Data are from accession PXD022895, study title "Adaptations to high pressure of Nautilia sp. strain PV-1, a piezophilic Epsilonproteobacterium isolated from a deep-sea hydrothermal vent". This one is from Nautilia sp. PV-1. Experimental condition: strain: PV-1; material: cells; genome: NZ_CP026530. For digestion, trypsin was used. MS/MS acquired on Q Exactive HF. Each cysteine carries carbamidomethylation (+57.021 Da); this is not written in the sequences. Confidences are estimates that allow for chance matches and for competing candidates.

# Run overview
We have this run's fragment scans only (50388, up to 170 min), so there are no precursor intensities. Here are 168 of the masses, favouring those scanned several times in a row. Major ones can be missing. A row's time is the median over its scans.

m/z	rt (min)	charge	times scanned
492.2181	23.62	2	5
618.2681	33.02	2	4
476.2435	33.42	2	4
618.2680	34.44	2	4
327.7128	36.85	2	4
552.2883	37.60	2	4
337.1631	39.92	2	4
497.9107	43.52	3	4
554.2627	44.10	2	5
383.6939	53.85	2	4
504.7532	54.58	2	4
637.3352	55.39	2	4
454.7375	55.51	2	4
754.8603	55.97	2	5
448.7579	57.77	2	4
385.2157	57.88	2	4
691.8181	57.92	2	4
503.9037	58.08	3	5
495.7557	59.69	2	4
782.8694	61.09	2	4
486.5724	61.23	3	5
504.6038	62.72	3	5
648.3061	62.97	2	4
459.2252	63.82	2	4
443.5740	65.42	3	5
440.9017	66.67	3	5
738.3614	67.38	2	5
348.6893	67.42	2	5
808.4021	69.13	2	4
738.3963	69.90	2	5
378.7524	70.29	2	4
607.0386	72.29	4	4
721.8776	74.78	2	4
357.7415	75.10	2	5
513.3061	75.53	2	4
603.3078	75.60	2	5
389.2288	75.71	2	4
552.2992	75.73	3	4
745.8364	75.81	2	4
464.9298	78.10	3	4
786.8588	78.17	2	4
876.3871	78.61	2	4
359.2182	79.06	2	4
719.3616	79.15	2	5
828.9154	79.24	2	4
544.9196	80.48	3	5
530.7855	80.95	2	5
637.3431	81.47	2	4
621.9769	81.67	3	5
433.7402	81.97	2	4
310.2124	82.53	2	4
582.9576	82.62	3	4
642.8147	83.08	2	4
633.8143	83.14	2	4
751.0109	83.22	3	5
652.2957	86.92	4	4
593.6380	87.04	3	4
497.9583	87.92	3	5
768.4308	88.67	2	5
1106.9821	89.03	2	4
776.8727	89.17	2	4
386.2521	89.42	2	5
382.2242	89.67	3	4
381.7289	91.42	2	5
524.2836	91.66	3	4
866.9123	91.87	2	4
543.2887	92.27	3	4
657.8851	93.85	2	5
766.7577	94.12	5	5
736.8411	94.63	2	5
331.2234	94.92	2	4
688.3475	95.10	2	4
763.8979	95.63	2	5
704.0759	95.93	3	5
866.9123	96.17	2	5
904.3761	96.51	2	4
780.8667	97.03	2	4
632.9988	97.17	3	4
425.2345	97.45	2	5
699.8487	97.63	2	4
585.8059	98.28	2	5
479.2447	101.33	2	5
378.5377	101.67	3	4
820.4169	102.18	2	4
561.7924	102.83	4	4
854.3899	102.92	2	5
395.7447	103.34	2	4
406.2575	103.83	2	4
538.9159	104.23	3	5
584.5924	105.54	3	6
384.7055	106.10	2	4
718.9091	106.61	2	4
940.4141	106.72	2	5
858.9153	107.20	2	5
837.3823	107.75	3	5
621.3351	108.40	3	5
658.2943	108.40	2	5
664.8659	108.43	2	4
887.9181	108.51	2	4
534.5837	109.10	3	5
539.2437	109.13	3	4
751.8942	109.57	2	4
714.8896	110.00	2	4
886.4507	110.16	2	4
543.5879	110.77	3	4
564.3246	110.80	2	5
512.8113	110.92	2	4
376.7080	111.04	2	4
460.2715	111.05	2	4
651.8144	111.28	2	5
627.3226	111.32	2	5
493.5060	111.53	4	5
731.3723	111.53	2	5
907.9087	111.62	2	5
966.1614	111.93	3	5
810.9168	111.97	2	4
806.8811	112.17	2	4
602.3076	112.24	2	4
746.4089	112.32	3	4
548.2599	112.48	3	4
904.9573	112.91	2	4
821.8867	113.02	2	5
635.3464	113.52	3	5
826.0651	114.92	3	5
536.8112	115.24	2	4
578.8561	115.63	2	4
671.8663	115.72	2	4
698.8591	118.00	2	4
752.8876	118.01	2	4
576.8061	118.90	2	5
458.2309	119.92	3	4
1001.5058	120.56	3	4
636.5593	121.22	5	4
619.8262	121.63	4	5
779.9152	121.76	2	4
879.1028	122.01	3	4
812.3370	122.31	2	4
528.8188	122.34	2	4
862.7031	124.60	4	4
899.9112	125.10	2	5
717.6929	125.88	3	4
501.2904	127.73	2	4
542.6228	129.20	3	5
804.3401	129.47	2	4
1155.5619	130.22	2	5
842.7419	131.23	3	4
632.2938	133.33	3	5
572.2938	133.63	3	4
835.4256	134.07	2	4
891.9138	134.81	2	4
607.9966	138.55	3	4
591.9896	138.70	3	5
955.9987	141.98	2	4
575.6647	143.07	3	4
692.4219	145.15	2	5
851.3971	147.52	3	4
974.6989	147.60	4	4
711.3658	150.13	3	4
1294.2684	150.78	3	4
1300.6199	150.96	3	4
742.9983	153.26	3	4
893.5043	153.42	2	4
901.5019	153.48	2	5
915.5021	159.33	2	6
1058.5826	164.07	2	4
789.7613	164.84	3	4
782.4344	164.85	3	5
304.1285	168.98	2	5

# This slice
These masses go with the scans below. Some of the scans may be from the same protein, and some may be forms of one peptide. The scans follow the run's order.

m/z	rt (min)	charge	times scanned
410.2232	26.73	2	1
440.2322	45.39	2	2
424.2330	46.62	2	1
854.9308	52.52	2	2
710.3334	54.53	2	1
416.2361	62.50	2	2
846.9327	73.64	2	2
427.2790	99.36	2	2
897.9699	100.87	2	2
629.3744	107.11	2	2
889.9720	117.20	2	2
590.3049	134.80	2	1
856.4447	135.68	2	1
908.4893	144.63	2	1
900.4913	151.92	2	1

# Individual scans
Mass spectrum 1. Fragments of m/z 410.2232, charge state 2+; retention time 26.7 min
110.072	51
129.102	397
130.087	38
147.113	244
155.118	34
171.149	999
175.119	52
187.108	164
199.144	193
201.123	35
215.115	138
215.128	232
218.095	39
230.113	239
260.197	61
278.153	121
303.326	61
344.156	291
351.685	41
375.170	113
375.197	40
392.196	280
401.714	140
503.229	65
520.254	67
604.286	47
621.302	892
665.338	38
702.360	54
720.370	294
Possible identities:
  VVTQNMK - confident, 99%
From: Flagellar motor switch protein FliM (fliM, B9L5V1, Nautilia profundicola)
Fragment annotation: a2 at 171.15, y5 at 621.30, y1-18 at 129.10, y6 at 720.37, int. TQN at 344.16, y3 at 392.20, y1 at 147.11, int. TQ at 230.11, b2 at 199.14, p-17^2 at 401.71, y2 at 278.15, y3-17 at 375.17, y4 at 520.25, y4-17 at 503.23, y6-18 at 702.36, y6-18^2 at 351.69, y1-17 at 130.09, int. VT at 201.12

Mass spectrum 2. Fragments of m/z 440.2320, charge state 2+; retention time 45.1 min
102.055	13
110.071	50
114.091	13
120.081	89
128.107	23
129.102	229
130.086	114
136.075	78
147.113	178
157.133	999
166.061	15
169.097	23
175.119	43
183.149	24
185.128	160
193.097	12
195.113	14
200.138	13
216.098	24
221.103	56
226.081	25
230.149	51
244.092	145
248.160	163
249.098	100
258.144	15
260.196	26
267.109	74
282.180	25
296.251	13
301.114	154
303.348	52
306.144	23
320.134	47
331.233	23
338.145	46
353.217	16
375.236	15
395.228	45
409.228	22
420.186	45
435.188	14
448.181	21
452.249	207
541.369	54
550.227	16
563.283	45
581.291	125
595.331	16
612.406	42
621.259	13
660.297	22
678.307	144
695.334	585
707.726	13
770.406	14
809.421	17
Possible identities:
  AINEGFTK - confident, 98%
From: Aspartate aminotransferase (NAMH_0822, B9L9B7, Nautilia profundicola)
Fragment annotation: a2 at 157.13, y6 at 695.33, y1-18 at 129.10, y4 at 452.25, y1 at 147.11, y2 at 248.16, b2 at 185.13, int. NEG at 301.11, int. NE at 244.09, y6-17 at 678.31, y5 at 581.29, y1-17 at 130.09, imm. F at 120.08, y2-18 at 230.15, y3 at 395.23, y5-18 at 563.28, int. NE-18 at 226.08, int. NE-28 at 216.10, int. GFT at 306.14, int. NEGF at 448.18, int. EGFT at 435.19, imm. E at 102.06

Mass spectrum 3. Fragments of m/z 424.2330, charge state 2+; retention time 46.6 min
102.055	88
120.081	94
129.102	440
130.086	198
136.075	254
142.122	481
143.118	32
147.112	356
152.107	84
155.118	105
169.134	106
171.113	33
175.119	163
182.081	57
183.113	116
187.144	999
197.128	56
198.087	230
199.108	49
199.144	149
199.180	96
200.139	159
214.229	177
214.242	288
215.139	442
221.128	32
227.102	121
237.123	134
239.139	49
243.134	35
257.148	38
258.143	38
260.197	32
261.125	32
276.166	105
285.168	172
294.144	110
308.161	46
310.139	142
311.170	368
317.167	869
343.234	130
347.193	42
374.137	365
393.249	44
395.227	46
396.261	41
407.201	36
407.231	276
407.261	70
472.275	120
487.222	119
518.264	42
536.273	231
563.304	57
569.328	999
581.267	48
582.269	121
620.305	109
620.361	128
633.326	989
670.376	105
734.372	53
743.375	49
Possible identities:
  ITPEM(ox)LK - confident, 99%
From: Aspartate aminotransferase (NAMH_0822, B9L9B7, Nautilia profundicola)
Fragment annotation: a2 at 187.14, y5-64 at 569.33, y5 at 633.33, y5^2 at 317.17, b2 at 215.14, y1-18 at 129.10, int. PEM(ox) at 374.14, y1 at 147.11, y3 at 407.23, y4 at 536.27, y1-17 at 130.09, y5-64^2 at 285.17, y3-64 at 343.23, y4-64 at 472.28, int. PEM(ox)L at 487.22, y6-64 at 670.38, imm. E at 102.06, b2-18 at 197.13, y6 at 734.37, y5-18^2 at 308.16, y4-18 at 518.26, y2 at 260.20

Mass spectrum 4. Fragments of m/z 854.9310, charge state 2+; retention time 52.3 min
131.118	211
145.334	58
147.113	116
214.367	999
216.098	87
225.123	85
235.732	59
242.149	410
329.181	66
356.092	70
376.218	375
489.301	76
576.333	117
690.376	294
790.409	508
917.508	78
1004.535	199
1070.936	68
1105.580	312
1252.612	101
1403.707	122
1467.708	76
Possible identities:
  LQSQM(ox)TSNINSITQK - confident, 99%
From: Aspartate aminotransferase (NAMH_0822, B9L9B7, Nautilia profundicola)
Fragment annotation: b2 at 242.15, y3 at 376.22, y10 at 1105.58, y6 at 690.38, y9 at 1004.54, y13-64 at 1403.71, y5 at 576.33, y1 at 147.11, y11 at 1252.61, int. QS at 216.10, b2-17 at 225.12, y8 at 917.51, y4 at 489.30, y13 at 1467.71, b3 at 329.18

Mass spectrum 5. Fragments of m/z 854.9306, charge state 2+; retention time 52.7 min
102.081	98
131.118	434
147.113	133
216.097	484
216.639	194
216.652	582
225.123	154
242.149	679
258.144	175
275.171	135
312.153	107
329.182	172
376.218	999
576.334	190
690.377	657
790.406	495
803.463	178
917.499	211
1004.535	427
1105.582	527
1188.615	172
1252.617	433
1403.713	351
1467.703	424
Same precursor as scan 4 and at about the same time. The peaks in common include that scan's y3, y5, y6, y8, y9, y10, y11 and y13.
Possible identities:
  LQSQM(ox)TSNINSITQK - confident, 99%
From: Aspartate aminotransferase (NAMH_0822, B9L9B7, Nautilia profundicola)
Fragment annotation: y3 at 376.22, b2 at 242.15, y6 at 690.38, y10 at 1105.58, int. QS at 216.10, y11 at 1252.62, y9 at 1004.54, y13 at 1467.70, y13-64 at 1403.71, y8 at 917.50, y5 at 576.33, y7 at 803.46, y2-17 at 258.14, b3 at 329.18, y11-64 at 1188.62, b2-17 at 225.12, y2 at 275.17, y1 at 147.11, b3-17 at 312.15

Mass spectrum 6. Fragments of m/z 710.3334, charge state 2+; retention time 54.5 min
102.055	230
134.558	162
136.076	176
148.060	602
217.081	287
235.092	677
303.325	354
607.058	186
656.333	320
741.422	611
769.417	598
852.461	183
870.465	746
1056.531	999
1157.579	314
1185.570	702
Possible identities:
  ERLEQITGEESE - confident, 99%
From: Flagellar motor switch protein FliM (fliM, B9L5V1, Nautilia profundicola)
Fragment annotation: b9 at 1056.53, b7 at 870.47, b10 at 1185.57, y2 at 235.09, a6 at 741.42, y1 at 148.06, b6 at 769.42, b5 at 656.33, a10 at 1157.58, y2-18 at 217.08, a1 at 102.06, b7-18 at 852.46

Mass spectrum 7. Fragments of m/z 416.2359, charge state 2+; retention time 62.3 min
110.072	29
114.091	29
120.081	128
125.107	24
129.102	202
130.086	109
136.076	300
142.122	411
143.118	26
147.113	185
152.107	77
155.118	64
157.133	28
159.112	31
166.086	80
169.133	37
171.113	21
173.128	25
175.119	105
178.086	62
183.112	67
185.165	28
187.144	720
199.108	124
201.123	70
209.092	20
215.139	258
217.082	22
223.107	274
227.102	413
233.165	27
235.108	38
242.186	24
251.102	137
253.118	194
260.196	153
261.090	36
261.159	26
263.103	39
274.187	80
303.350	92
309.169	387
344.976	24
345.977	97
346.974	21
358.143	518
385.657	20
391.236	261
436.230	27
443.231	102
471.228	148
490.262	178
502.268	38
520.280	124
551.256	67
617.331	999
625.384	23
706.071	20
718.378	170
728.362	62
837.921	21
Compared with scan 3, the neutral mass is about 15.99 Da lighter. Recurring here: that scan's b2, y1 and y2. Moved by the same mass, divided by the ion's charge: that scan's y3 to 391.24, y4 to 520.28, y5 to 617.33, y5^2 to 309.17, y6 to 718.38.
Possible identities:
  ITPEMLK - confident, 99%
From: Aspartate aminotransferase (NAMH_0822, B9L9B7, Nautilia profundicola)
Fragment annotation: y5 at 617.33, a2 at 187.14, int. PEM at 358.14, int. PE at 227.10, y5^2 at 309.17, y3 at 391.24, b2 at 215.14, y1-18 at 129.10, y1 at 147.11, y6 at 718.38, y2 at 260.20, int. PEML at 471.23, int. TP at 199.11, y4 at 520.28, y1-17 at 130.09, y4-18 at 502.27, int. EM at 261.09, y2-18 at 242.19, int. TP-28 at 171.11, int. PE-18 at 209.09

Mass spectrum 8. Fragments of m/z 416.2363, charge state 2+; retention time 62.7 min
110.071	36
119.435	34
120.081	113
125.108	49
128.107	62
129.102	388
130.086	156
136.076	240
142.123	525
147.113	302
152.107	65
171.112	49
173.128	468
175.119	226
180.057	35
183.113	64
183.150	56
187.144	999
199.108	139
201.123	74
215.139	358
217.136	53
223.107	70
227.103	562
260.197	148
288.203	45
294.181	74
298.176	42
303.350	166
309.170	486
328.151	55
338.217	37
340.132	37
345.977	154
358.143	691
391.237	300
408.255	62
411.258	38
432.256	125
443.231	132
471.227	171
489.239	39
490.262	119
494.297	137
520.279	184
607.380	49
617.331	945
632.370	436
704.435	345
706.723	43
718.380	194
Same precursor as scan 7 and at about the same time. The peaks in common include that scan's b2, y1, y2, y3, y4, y5, y5^2 and y6.
Possible identities:
  ITPEMLK - confident, 99%
From: Aspartate aminotransferase (NAMH_0822, B9L9B7, Nautilia profundicola)
Fragment annotation: a2 at 187.14, y5 at 617.33, int. PEM at 358.14, y5^2 at 309.17, y1-18 at 129.10, b2 at 215.14, y1 at 147.11, y3 at 391.24, y6 at 718.38, y4 at 520.28, int. PEML at 471.23, y1-17 at 130.09, y2 at 260.20, b3-18 at 294.18, int. TPE at 328.15, int. PEM-18 at 340.13

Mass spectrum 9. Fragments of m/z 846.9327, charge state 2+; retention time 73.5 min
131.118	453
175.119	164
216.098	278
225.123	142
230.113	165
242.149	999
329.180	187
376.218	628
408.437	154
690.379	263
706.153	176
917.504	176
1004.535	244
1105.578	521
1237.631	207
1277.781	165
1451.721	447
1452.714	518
Relative to scan 5, the neutral mass is about 16.00 Da lighter. Recurring here: scan 5's b2, b3, y3, y6, y8, y9 and y10. Shifted by that mass: scan 5's y13 to 1451.72.
Possible identities:
  LQSQMTSNINSITQK - confident, 99%
From: Aspartate aminotransferase (NAMH_0822, B9L9B7, Nautilia profundicola)
Fragment annotation: b2 at 242.15, y3 at 376.22, y10 at 1105.58, y13 iso1 at 1452.71, y13 at 1451.72, int. QS at 216.10, y6 at 690.38, y9 at 1004.54, b3 at 329.18, y8 at 917.50, int. TQ at 230.11, b2-17 at 225.12

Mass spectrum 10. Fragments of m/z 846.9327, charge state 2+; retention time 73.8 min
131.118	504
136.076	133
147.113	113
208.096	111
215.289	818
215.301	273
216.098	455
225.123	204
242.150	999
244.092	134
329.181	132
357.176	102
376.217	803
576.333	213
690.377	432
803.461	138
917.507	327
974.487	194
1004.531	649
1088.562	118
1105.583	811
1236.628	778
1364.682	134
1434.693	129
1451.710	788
The same precursor as scan 9 and at about the same time. Recurring here: scan 9's b2, b3, y3, y6, y8, y9, y10 and y13.
Possible identities:
  LQSQMTSNINSITQK - confident, 99%
From: Aspartate aminotransferase (NAMH_0822, B9L9B7, Nautilia profundicola)
Fragment annotation: b2 at 242.15, y10 at 1105.58, y3 at 376.22, y13 at 1451.71, y11 at 1236.63, y9 at 1004.53, int. QS at 216.10, y6 at 690.38, y8 at 917.51, y5 at 576.33, b2-17 at 225.12, y7 at 803.46, y12 at 1364.68, b3 at 329.18, y13-17 at 1434.69, y10-17 at 1088.56, y1 at 147.11

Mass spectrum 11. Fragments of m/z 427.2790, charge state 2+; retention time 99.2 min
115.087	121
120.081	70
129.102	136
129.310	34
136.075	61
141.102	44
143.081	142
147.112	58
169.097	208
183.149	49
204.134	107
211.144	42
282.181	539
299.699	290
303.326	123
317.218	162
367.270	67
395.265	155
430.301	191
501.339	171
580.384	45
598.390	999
Possible identities:
  AAIPALLGK - confident, 99%
From: Aspartate aminotransferase (NAMH_0822, B9L9B7, Nautilia profundicola)
Fragment annotation: y6 at 598.39, int. AIP at 282.18, y6^2 at 299.70, int. PA at 169.10, y4 at 430.30, y5 at 501.34, y3 at 317.22, int. IPAL at 395.27, b2 at 143.08, y1-18 at 129.10, a2 at 115.09, y2 at 204.13, y1 at 147.11, int. IP-28 at 183.15, int. PA-28 at 141.10, int. IP at 211.14

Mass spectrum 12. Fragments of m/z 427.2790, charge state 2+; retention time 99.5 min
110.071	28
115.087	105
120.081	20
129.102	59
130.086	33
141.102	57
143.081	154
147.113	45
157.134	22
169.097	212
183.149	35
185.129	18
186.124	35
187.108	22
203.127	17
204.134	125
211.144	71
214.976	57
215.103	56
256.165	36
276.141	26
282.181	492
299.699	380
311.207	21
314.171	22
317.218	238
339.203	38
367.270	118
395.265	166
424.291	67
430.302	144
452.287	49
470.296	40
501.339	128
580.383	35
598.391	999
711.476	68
Same precursor as scan 11 and at about the same time. Shared peaks include that scan's b2, y1, y2, y3, y4, y5, y6 and y6^2.
Possible identities:
  AAIPALLGK - confident, 99%
From: Aspartate aminotransferase (NAMH_0822, B9L9B7, Nautilia profundicola)
Fragment annotation: y6 at 598.39, int. AIP at 282.18, y6^2 at 299.70, y3 at 317.22, int. PA at 169.10, int. IPAL at 395.27, b2 at 143.08, y4 at 430.30, y5 at 501.34, y2 at 204.13, a2 at 115.09, int. IP at 211.14, y7 at 711.48, y1-18 at 129.10, int. PA-28 at 141.10, int. PALLG at 452.29, y1 at 147.11, b3 at 256.17, y2-18 at 186.12, int. IP-28 at 183.15, y1-17 at 130.09, y2-17 at 187.11, int. AI-28 at 157.13, int. AI at 185.13

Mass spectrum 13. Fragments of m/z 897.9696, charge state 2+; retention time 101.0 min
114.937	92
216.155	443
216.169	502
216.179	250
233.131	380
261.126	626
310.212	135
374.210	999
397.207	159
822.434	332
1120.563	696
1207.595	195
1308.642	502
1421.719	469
Possible identities:
  M(ox)LILTSPSNPTGAVYSK - fairly confident, 90%
From: Aspartate aminotransferase (NAMH_0822, B9L9B7, Nautilia profundicola)
Fragment annotation: b3 at 374.21, y11 at 1120.56, b2 at 261.13, y13 at 1308.64, y14 at 1421.72, a2 at 233.13, y8 at 822.43, y12 at 1207.60, y3 at 397.21, b3-64 at 310.21

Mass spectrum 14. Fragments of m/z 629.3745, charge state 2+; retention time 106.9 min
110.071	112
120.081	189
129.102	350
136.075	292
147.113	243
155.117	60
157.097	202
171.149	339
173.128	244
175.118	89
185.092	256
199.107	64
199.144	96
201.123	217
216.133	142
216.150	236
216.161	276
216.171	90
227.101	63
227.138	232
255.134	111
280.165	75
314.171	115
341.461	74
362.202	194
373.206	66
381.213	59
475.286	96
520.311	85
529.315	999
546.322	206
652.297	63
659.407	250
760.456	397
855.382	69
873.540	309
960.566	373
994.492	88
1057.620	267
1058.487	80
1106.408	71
Possible identities:
  LSPSLTIAISQK - confident, 99%
From: Aspartate aminotransferase (NAMH_0822, B9L9B7, Nautilia profundicola)
Fragment annotation: y10^2 at 529.32, y7 at 760.46, y9 at 960.57, y1-18 at 129.10, y8 at 873.54, y10 at 1057.62, int. SP at 185.09, y6 at 659.41, a2 at 173.13, y1 at 147.11, b2 at 201.12, y5 at 546.32, int. SP-28 at 157.10, y3 at 362.20, y4 at 475.29, y10-18^2 at 520.31, b3-18 at 280.17

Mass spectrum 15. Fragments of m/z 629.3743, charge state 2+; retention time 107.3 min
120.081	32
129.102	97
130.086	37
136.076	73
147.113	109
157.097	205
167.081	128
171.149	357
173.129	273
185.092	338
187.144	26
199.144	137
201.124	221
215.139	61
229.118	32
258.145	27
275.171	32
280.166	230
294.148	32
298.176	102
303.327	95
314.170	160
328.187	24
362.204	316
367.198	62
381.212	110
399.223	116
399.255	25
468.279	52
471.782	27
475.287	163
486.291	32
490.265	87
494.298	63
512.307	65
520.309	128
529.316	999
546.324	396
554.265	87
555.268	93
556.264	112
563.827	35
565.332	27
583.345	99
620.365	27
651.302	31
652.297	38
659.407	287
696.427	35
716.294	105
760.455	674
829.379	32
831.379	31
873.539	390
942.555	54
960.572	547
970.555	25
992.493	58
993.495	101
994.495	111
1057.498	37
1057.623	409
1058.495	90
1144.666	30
Same precursor as scan 14 and at about the same time. Shared peaks include scan 14's y4, y5, y6, y7, y8, y9, y10 and y10^2.
Possible identities:
  LSPSLTIAISQK - confident, 99%
From: Aspartate aminotransferase (NAMH_0822, B9L9B7, Nautilia profundicola)
Fragment annotation: y10^2 at 529.32, y7 at 760.46, y9 at 960.57, y10 at 1057.62, y5 at 546.32, y8 at 873.54, int. SP at 185.09, y3 at 362.20, y6 at 659.41, a2 at 173.13, b3-18 at 280.17, b2 at 201.12, int. SP-28 at 157.10, y4 at 475.29, int. SP-18 at 167.08, y10-18^2 at 520.31, int. PSLT at 399.22, y1 at 147.11, b3 at 298.18, int. PSLTIA at 583.35, y1-18 at 129.10, int. PSLTI at 512.31, b4-18 at 367.20, int. LT at 215.14, y9-18 at 942.56, y1-17 at 130.09, y11-18^2 at 563.83, y2 at 275.17, y11 at 1144.67, p-18^2 at 620.37, y2-17 at 258.15, y9-18^2 at 471.78, int. LT-28 at 187.14

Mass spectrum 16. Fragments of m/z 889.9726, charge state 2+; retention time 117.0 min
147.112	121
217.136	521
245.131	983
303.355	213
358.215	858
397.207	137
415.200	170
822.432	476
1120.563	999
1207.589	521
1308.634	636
Against scan 13, the neutral mass is about 15.99 Da lighter. Recurring here: scan 13's y3, y8, y11, y12 and y13. Shifted by that mass: that scan's b2 to 245.13, b3 to 358.22.
Possible identities:
  MLILTSPSNPTGAVYSK - confident, 99%
From: Aspartate aminotransferase (NAMH_0822, B9L9B7, Nautilia profundicola)
Fragment annotation: y11 at 1120.56, b2 at 245.13, b3 at 358.22, y13 at 1308.63, y12 at 1207.59, a2 at 217.14, y8 at 822.43, y3 at 397.21, y1 at 147.11

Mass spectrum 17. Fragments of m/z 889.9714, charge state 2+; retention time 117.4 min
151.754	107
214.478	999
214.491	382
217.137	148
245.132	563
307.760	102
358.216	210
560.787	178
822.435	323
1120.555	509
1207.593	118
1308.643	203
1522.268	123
The same precursor as scan 16 and at about the same time. Recurring here: that scan's b2, b3, y8, y11, y12 and y13.
Possible identities:
  MLILTSPSNPTGAVYSK - fairly confident, 90%
From: Aspartate aminotransferase (NAMH_0822, B9L9B7, Nautilia profundicola)
Fragment annotation: b2 at 245.13, y11 at 1120.56, y8 at 822.44, b3 at 358.22, y13 at 1308.64, y11^2 at 560.79, a2 at 217.14, y12 at 1207.59

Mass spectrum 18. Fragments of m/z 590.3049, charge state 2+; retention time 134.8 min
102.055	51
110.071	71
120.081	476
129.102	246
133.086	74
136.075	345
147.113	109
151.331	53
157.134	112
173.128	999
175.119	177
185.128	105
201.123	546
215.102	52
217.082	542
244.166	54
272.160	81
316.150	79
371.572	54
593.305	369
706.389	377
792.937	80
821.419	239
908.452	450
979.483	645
Possible identities:
  SLASDISSLMR - confident, 99%
From: Flagellar motor switch protein FliM (fliM, B9L5V1, Nautilia profundicola)
Fragment annotation: a2 at 173.13, y9 at 979.48, b2 at 201.12, y8 at 908.45, y6 at 706.39, y5 at 593.31, y7 at 821.42, y1 at 175.12, int. LA-28 at 157.13, int. LA at 185.13, b3 at 272.16, int. SDI at 316.15, a3 at 244.17

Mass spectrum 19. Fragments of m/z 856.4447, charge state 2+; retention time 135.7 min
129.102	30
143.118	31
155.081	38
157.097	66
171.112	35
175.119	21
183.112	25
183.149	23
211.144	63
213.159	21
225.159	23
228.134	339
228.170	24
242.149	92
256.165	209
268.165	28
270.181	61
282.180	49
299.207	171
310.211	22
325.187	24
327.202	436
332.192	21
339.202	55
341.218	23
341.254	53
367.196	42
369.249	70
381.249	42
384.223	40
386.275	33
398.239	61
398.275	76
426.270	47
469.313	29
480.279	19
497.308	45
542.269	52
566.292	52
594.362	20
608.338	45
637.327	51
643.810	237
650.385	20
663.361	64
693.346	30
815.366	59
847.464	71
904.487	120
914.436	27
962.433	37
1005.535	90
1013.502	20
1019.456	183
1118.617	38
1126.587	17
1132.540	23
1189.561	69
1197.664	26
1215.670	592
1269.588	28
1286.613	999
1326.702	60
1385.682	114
Possible identities:
  GVAVVPGIGFGSEGYFR - confident, 99%
From: Aspartate aminotransferase (NAMH_0822, B9L9B7, Nautilia profundicola)
Fragment annotation: y12 at 1286.61, b4 at 327.20, b3 at 228.13, y12^2 at 643.81, y9 at 1019.46, a4 at 299.21, y13 at 1385.68, a5 at 398.28, y11 at 1189.56, b2 at 157.10, int. VAV at 270.18, y7 at 815.37, y4 at 542.27, b5 at 426.27, int. PG at 155.08, y8 at 962.43, int. VA at 171.11, int. VA-28 at 143.12, y13^2 at 693.35, a2 at 129.10, y12-17 at 1269.59, int. PGI at 268.17, int. PGIG at 325.19, y10 at 1132.54, y1 at 175.12
Likely co-fragmented peptide: VGVLQPLTGPIASFGQK (2+, m/z 856.49): b3 at 256.17, y3 at 332.19, b4 at 369.25, b5 at 497.31, y5 at 566.29, b6 at 594.36, y6 at 637.33, y8 at 847.46, y9 at 904.49, y10 at 1005.54, y11 at 1118.62, y12 at 1215.67

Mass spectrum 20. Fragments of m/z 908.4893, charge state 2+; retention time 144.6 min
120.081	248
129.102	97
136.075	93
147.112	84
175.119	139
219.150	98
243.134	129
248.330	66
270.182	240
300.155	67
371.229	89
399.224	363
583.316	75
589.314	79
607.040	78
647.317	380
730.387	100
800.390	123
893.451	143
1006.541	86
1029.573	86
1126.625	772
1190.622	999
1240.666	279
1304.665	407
Possible identities:
  GVIELNPSIVFPM(ox)IDR - confident, 99%
From: Flagellar motor switch protein FliM (fliM, B9L5V1, Nautilia profundicola)
Fragment annotation: y10 at 1190.62, y10-64 at 1126.63, y11 at 1304.67, y5 at 647.32, b4 at 399.22, y11-64 at 1240.67, imm. F at 120.08, b3 at 270.18, y7 at 893.45, y1 at 175.12, int. IE at 243.13, y6-64 at 730.39, a2 at 129.10, a4 at 371.23, y9-64 at 1029.57, y8 at 1006.54, y5-64 at 583.32

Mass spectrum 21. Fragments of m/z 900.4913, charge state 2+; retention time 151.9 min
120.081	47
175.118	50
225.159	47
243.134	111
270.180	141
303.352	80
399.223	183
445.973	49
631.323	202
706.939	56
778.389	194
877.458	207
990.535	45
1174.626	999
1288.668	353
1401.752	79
Relative to scan 20, the neutral mass is about 16.00 Da lighter. The peaks in common include that scan's b3, b4 and y1. Moved by the same mass: scan 20's y5 to 631.32, y7 to 877.46, y8 to 990.54, y10 to 1174.63, y11 to 1288.67.
Possible identities:
  GVIELNPSIVFPMIDR - confident, 99%
From: Flagellar motor switch protein FliM (fliM, B9L5V1, Nautilia profundicola)
Fragment annotation: y10 at 1174.63, y11 at 1288.67, y7 at 877.46, y5 at 631.32, y6 at 778.39, b4 at 399.22, b3 at 270.18, int. IE at 243.13, y12 at 1401.75, y1 at 175.12, imm. F at 120.08, y8 at 990.54

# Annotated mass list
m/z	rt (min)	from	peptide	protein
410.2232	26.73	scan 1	VVTQNMK	fliM
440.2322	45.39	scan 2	AINEGFTK	Aspartate aminotransferase (B9L9B7)
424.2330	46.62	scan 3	ITPEM(ox)LK	Aspartate aminotransferase (B9L9B7)
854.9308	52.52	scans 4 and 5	LQSQM(ox)TSNINSITQK	Aspartate aminotransferase (B9L9B7)
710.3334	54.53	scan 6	ERLEQITGEESE	fliM
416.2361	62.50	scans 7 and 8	ITPEMLK	Aspartate aminotransferase (B9L9B7)
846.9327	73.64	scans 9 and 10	LQSQMTSNINSITQK	Aspartate aminotransferase (B9L9B7)
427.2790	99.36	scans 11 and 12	AAIPALLGK	Aspartate aminotransferase (B9L9B7)
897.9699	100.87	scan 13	M(ox)LILTSPSNPTGAVYSK	Aspartate aminotransferase (B9L9B7)
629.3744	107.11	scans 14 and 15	LSPSLTIAISQK	Aspartate aminotransferase (B9L9B7)
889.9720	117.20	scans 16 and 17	MLILTSPSNPTGAVYSK	Aspartate aminotransferase (B9L9B7)
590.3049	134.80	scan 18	SLASDISSLMR	fliM
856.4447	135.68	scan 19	GVAVVPGIGFGSEGYFR	Aspartate aminotransferase (B9L9B7)
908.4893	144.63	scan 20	GVIELNPSIVFPM(ox)IDR	fliM
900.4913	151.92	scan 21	GVIELNPSIVFPMIDR	fliM

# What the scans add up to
- Scans 1, 6, 18, 20 and 21: 4 peptides of Flagellar motor switch protein FliM (fliM, B9L5V1, Nautilia profundicola). These scans cover residues 68-78, 118-133, 162-168 and 345-356 of its 356 residues.
- Scans 2, 3, 4, 5, 7, 8, 9, 10, 11, 12, 13, 14, 15, 16, 17 and 19: 7 peptides of Aspartate aminotransferase (NAMH_0822, B9L9B7, Nautilia profundicola). These scans cover residues 9-20, 54-61, 150-156, 165-181, 261-284 and 347-363 of its 388 residues.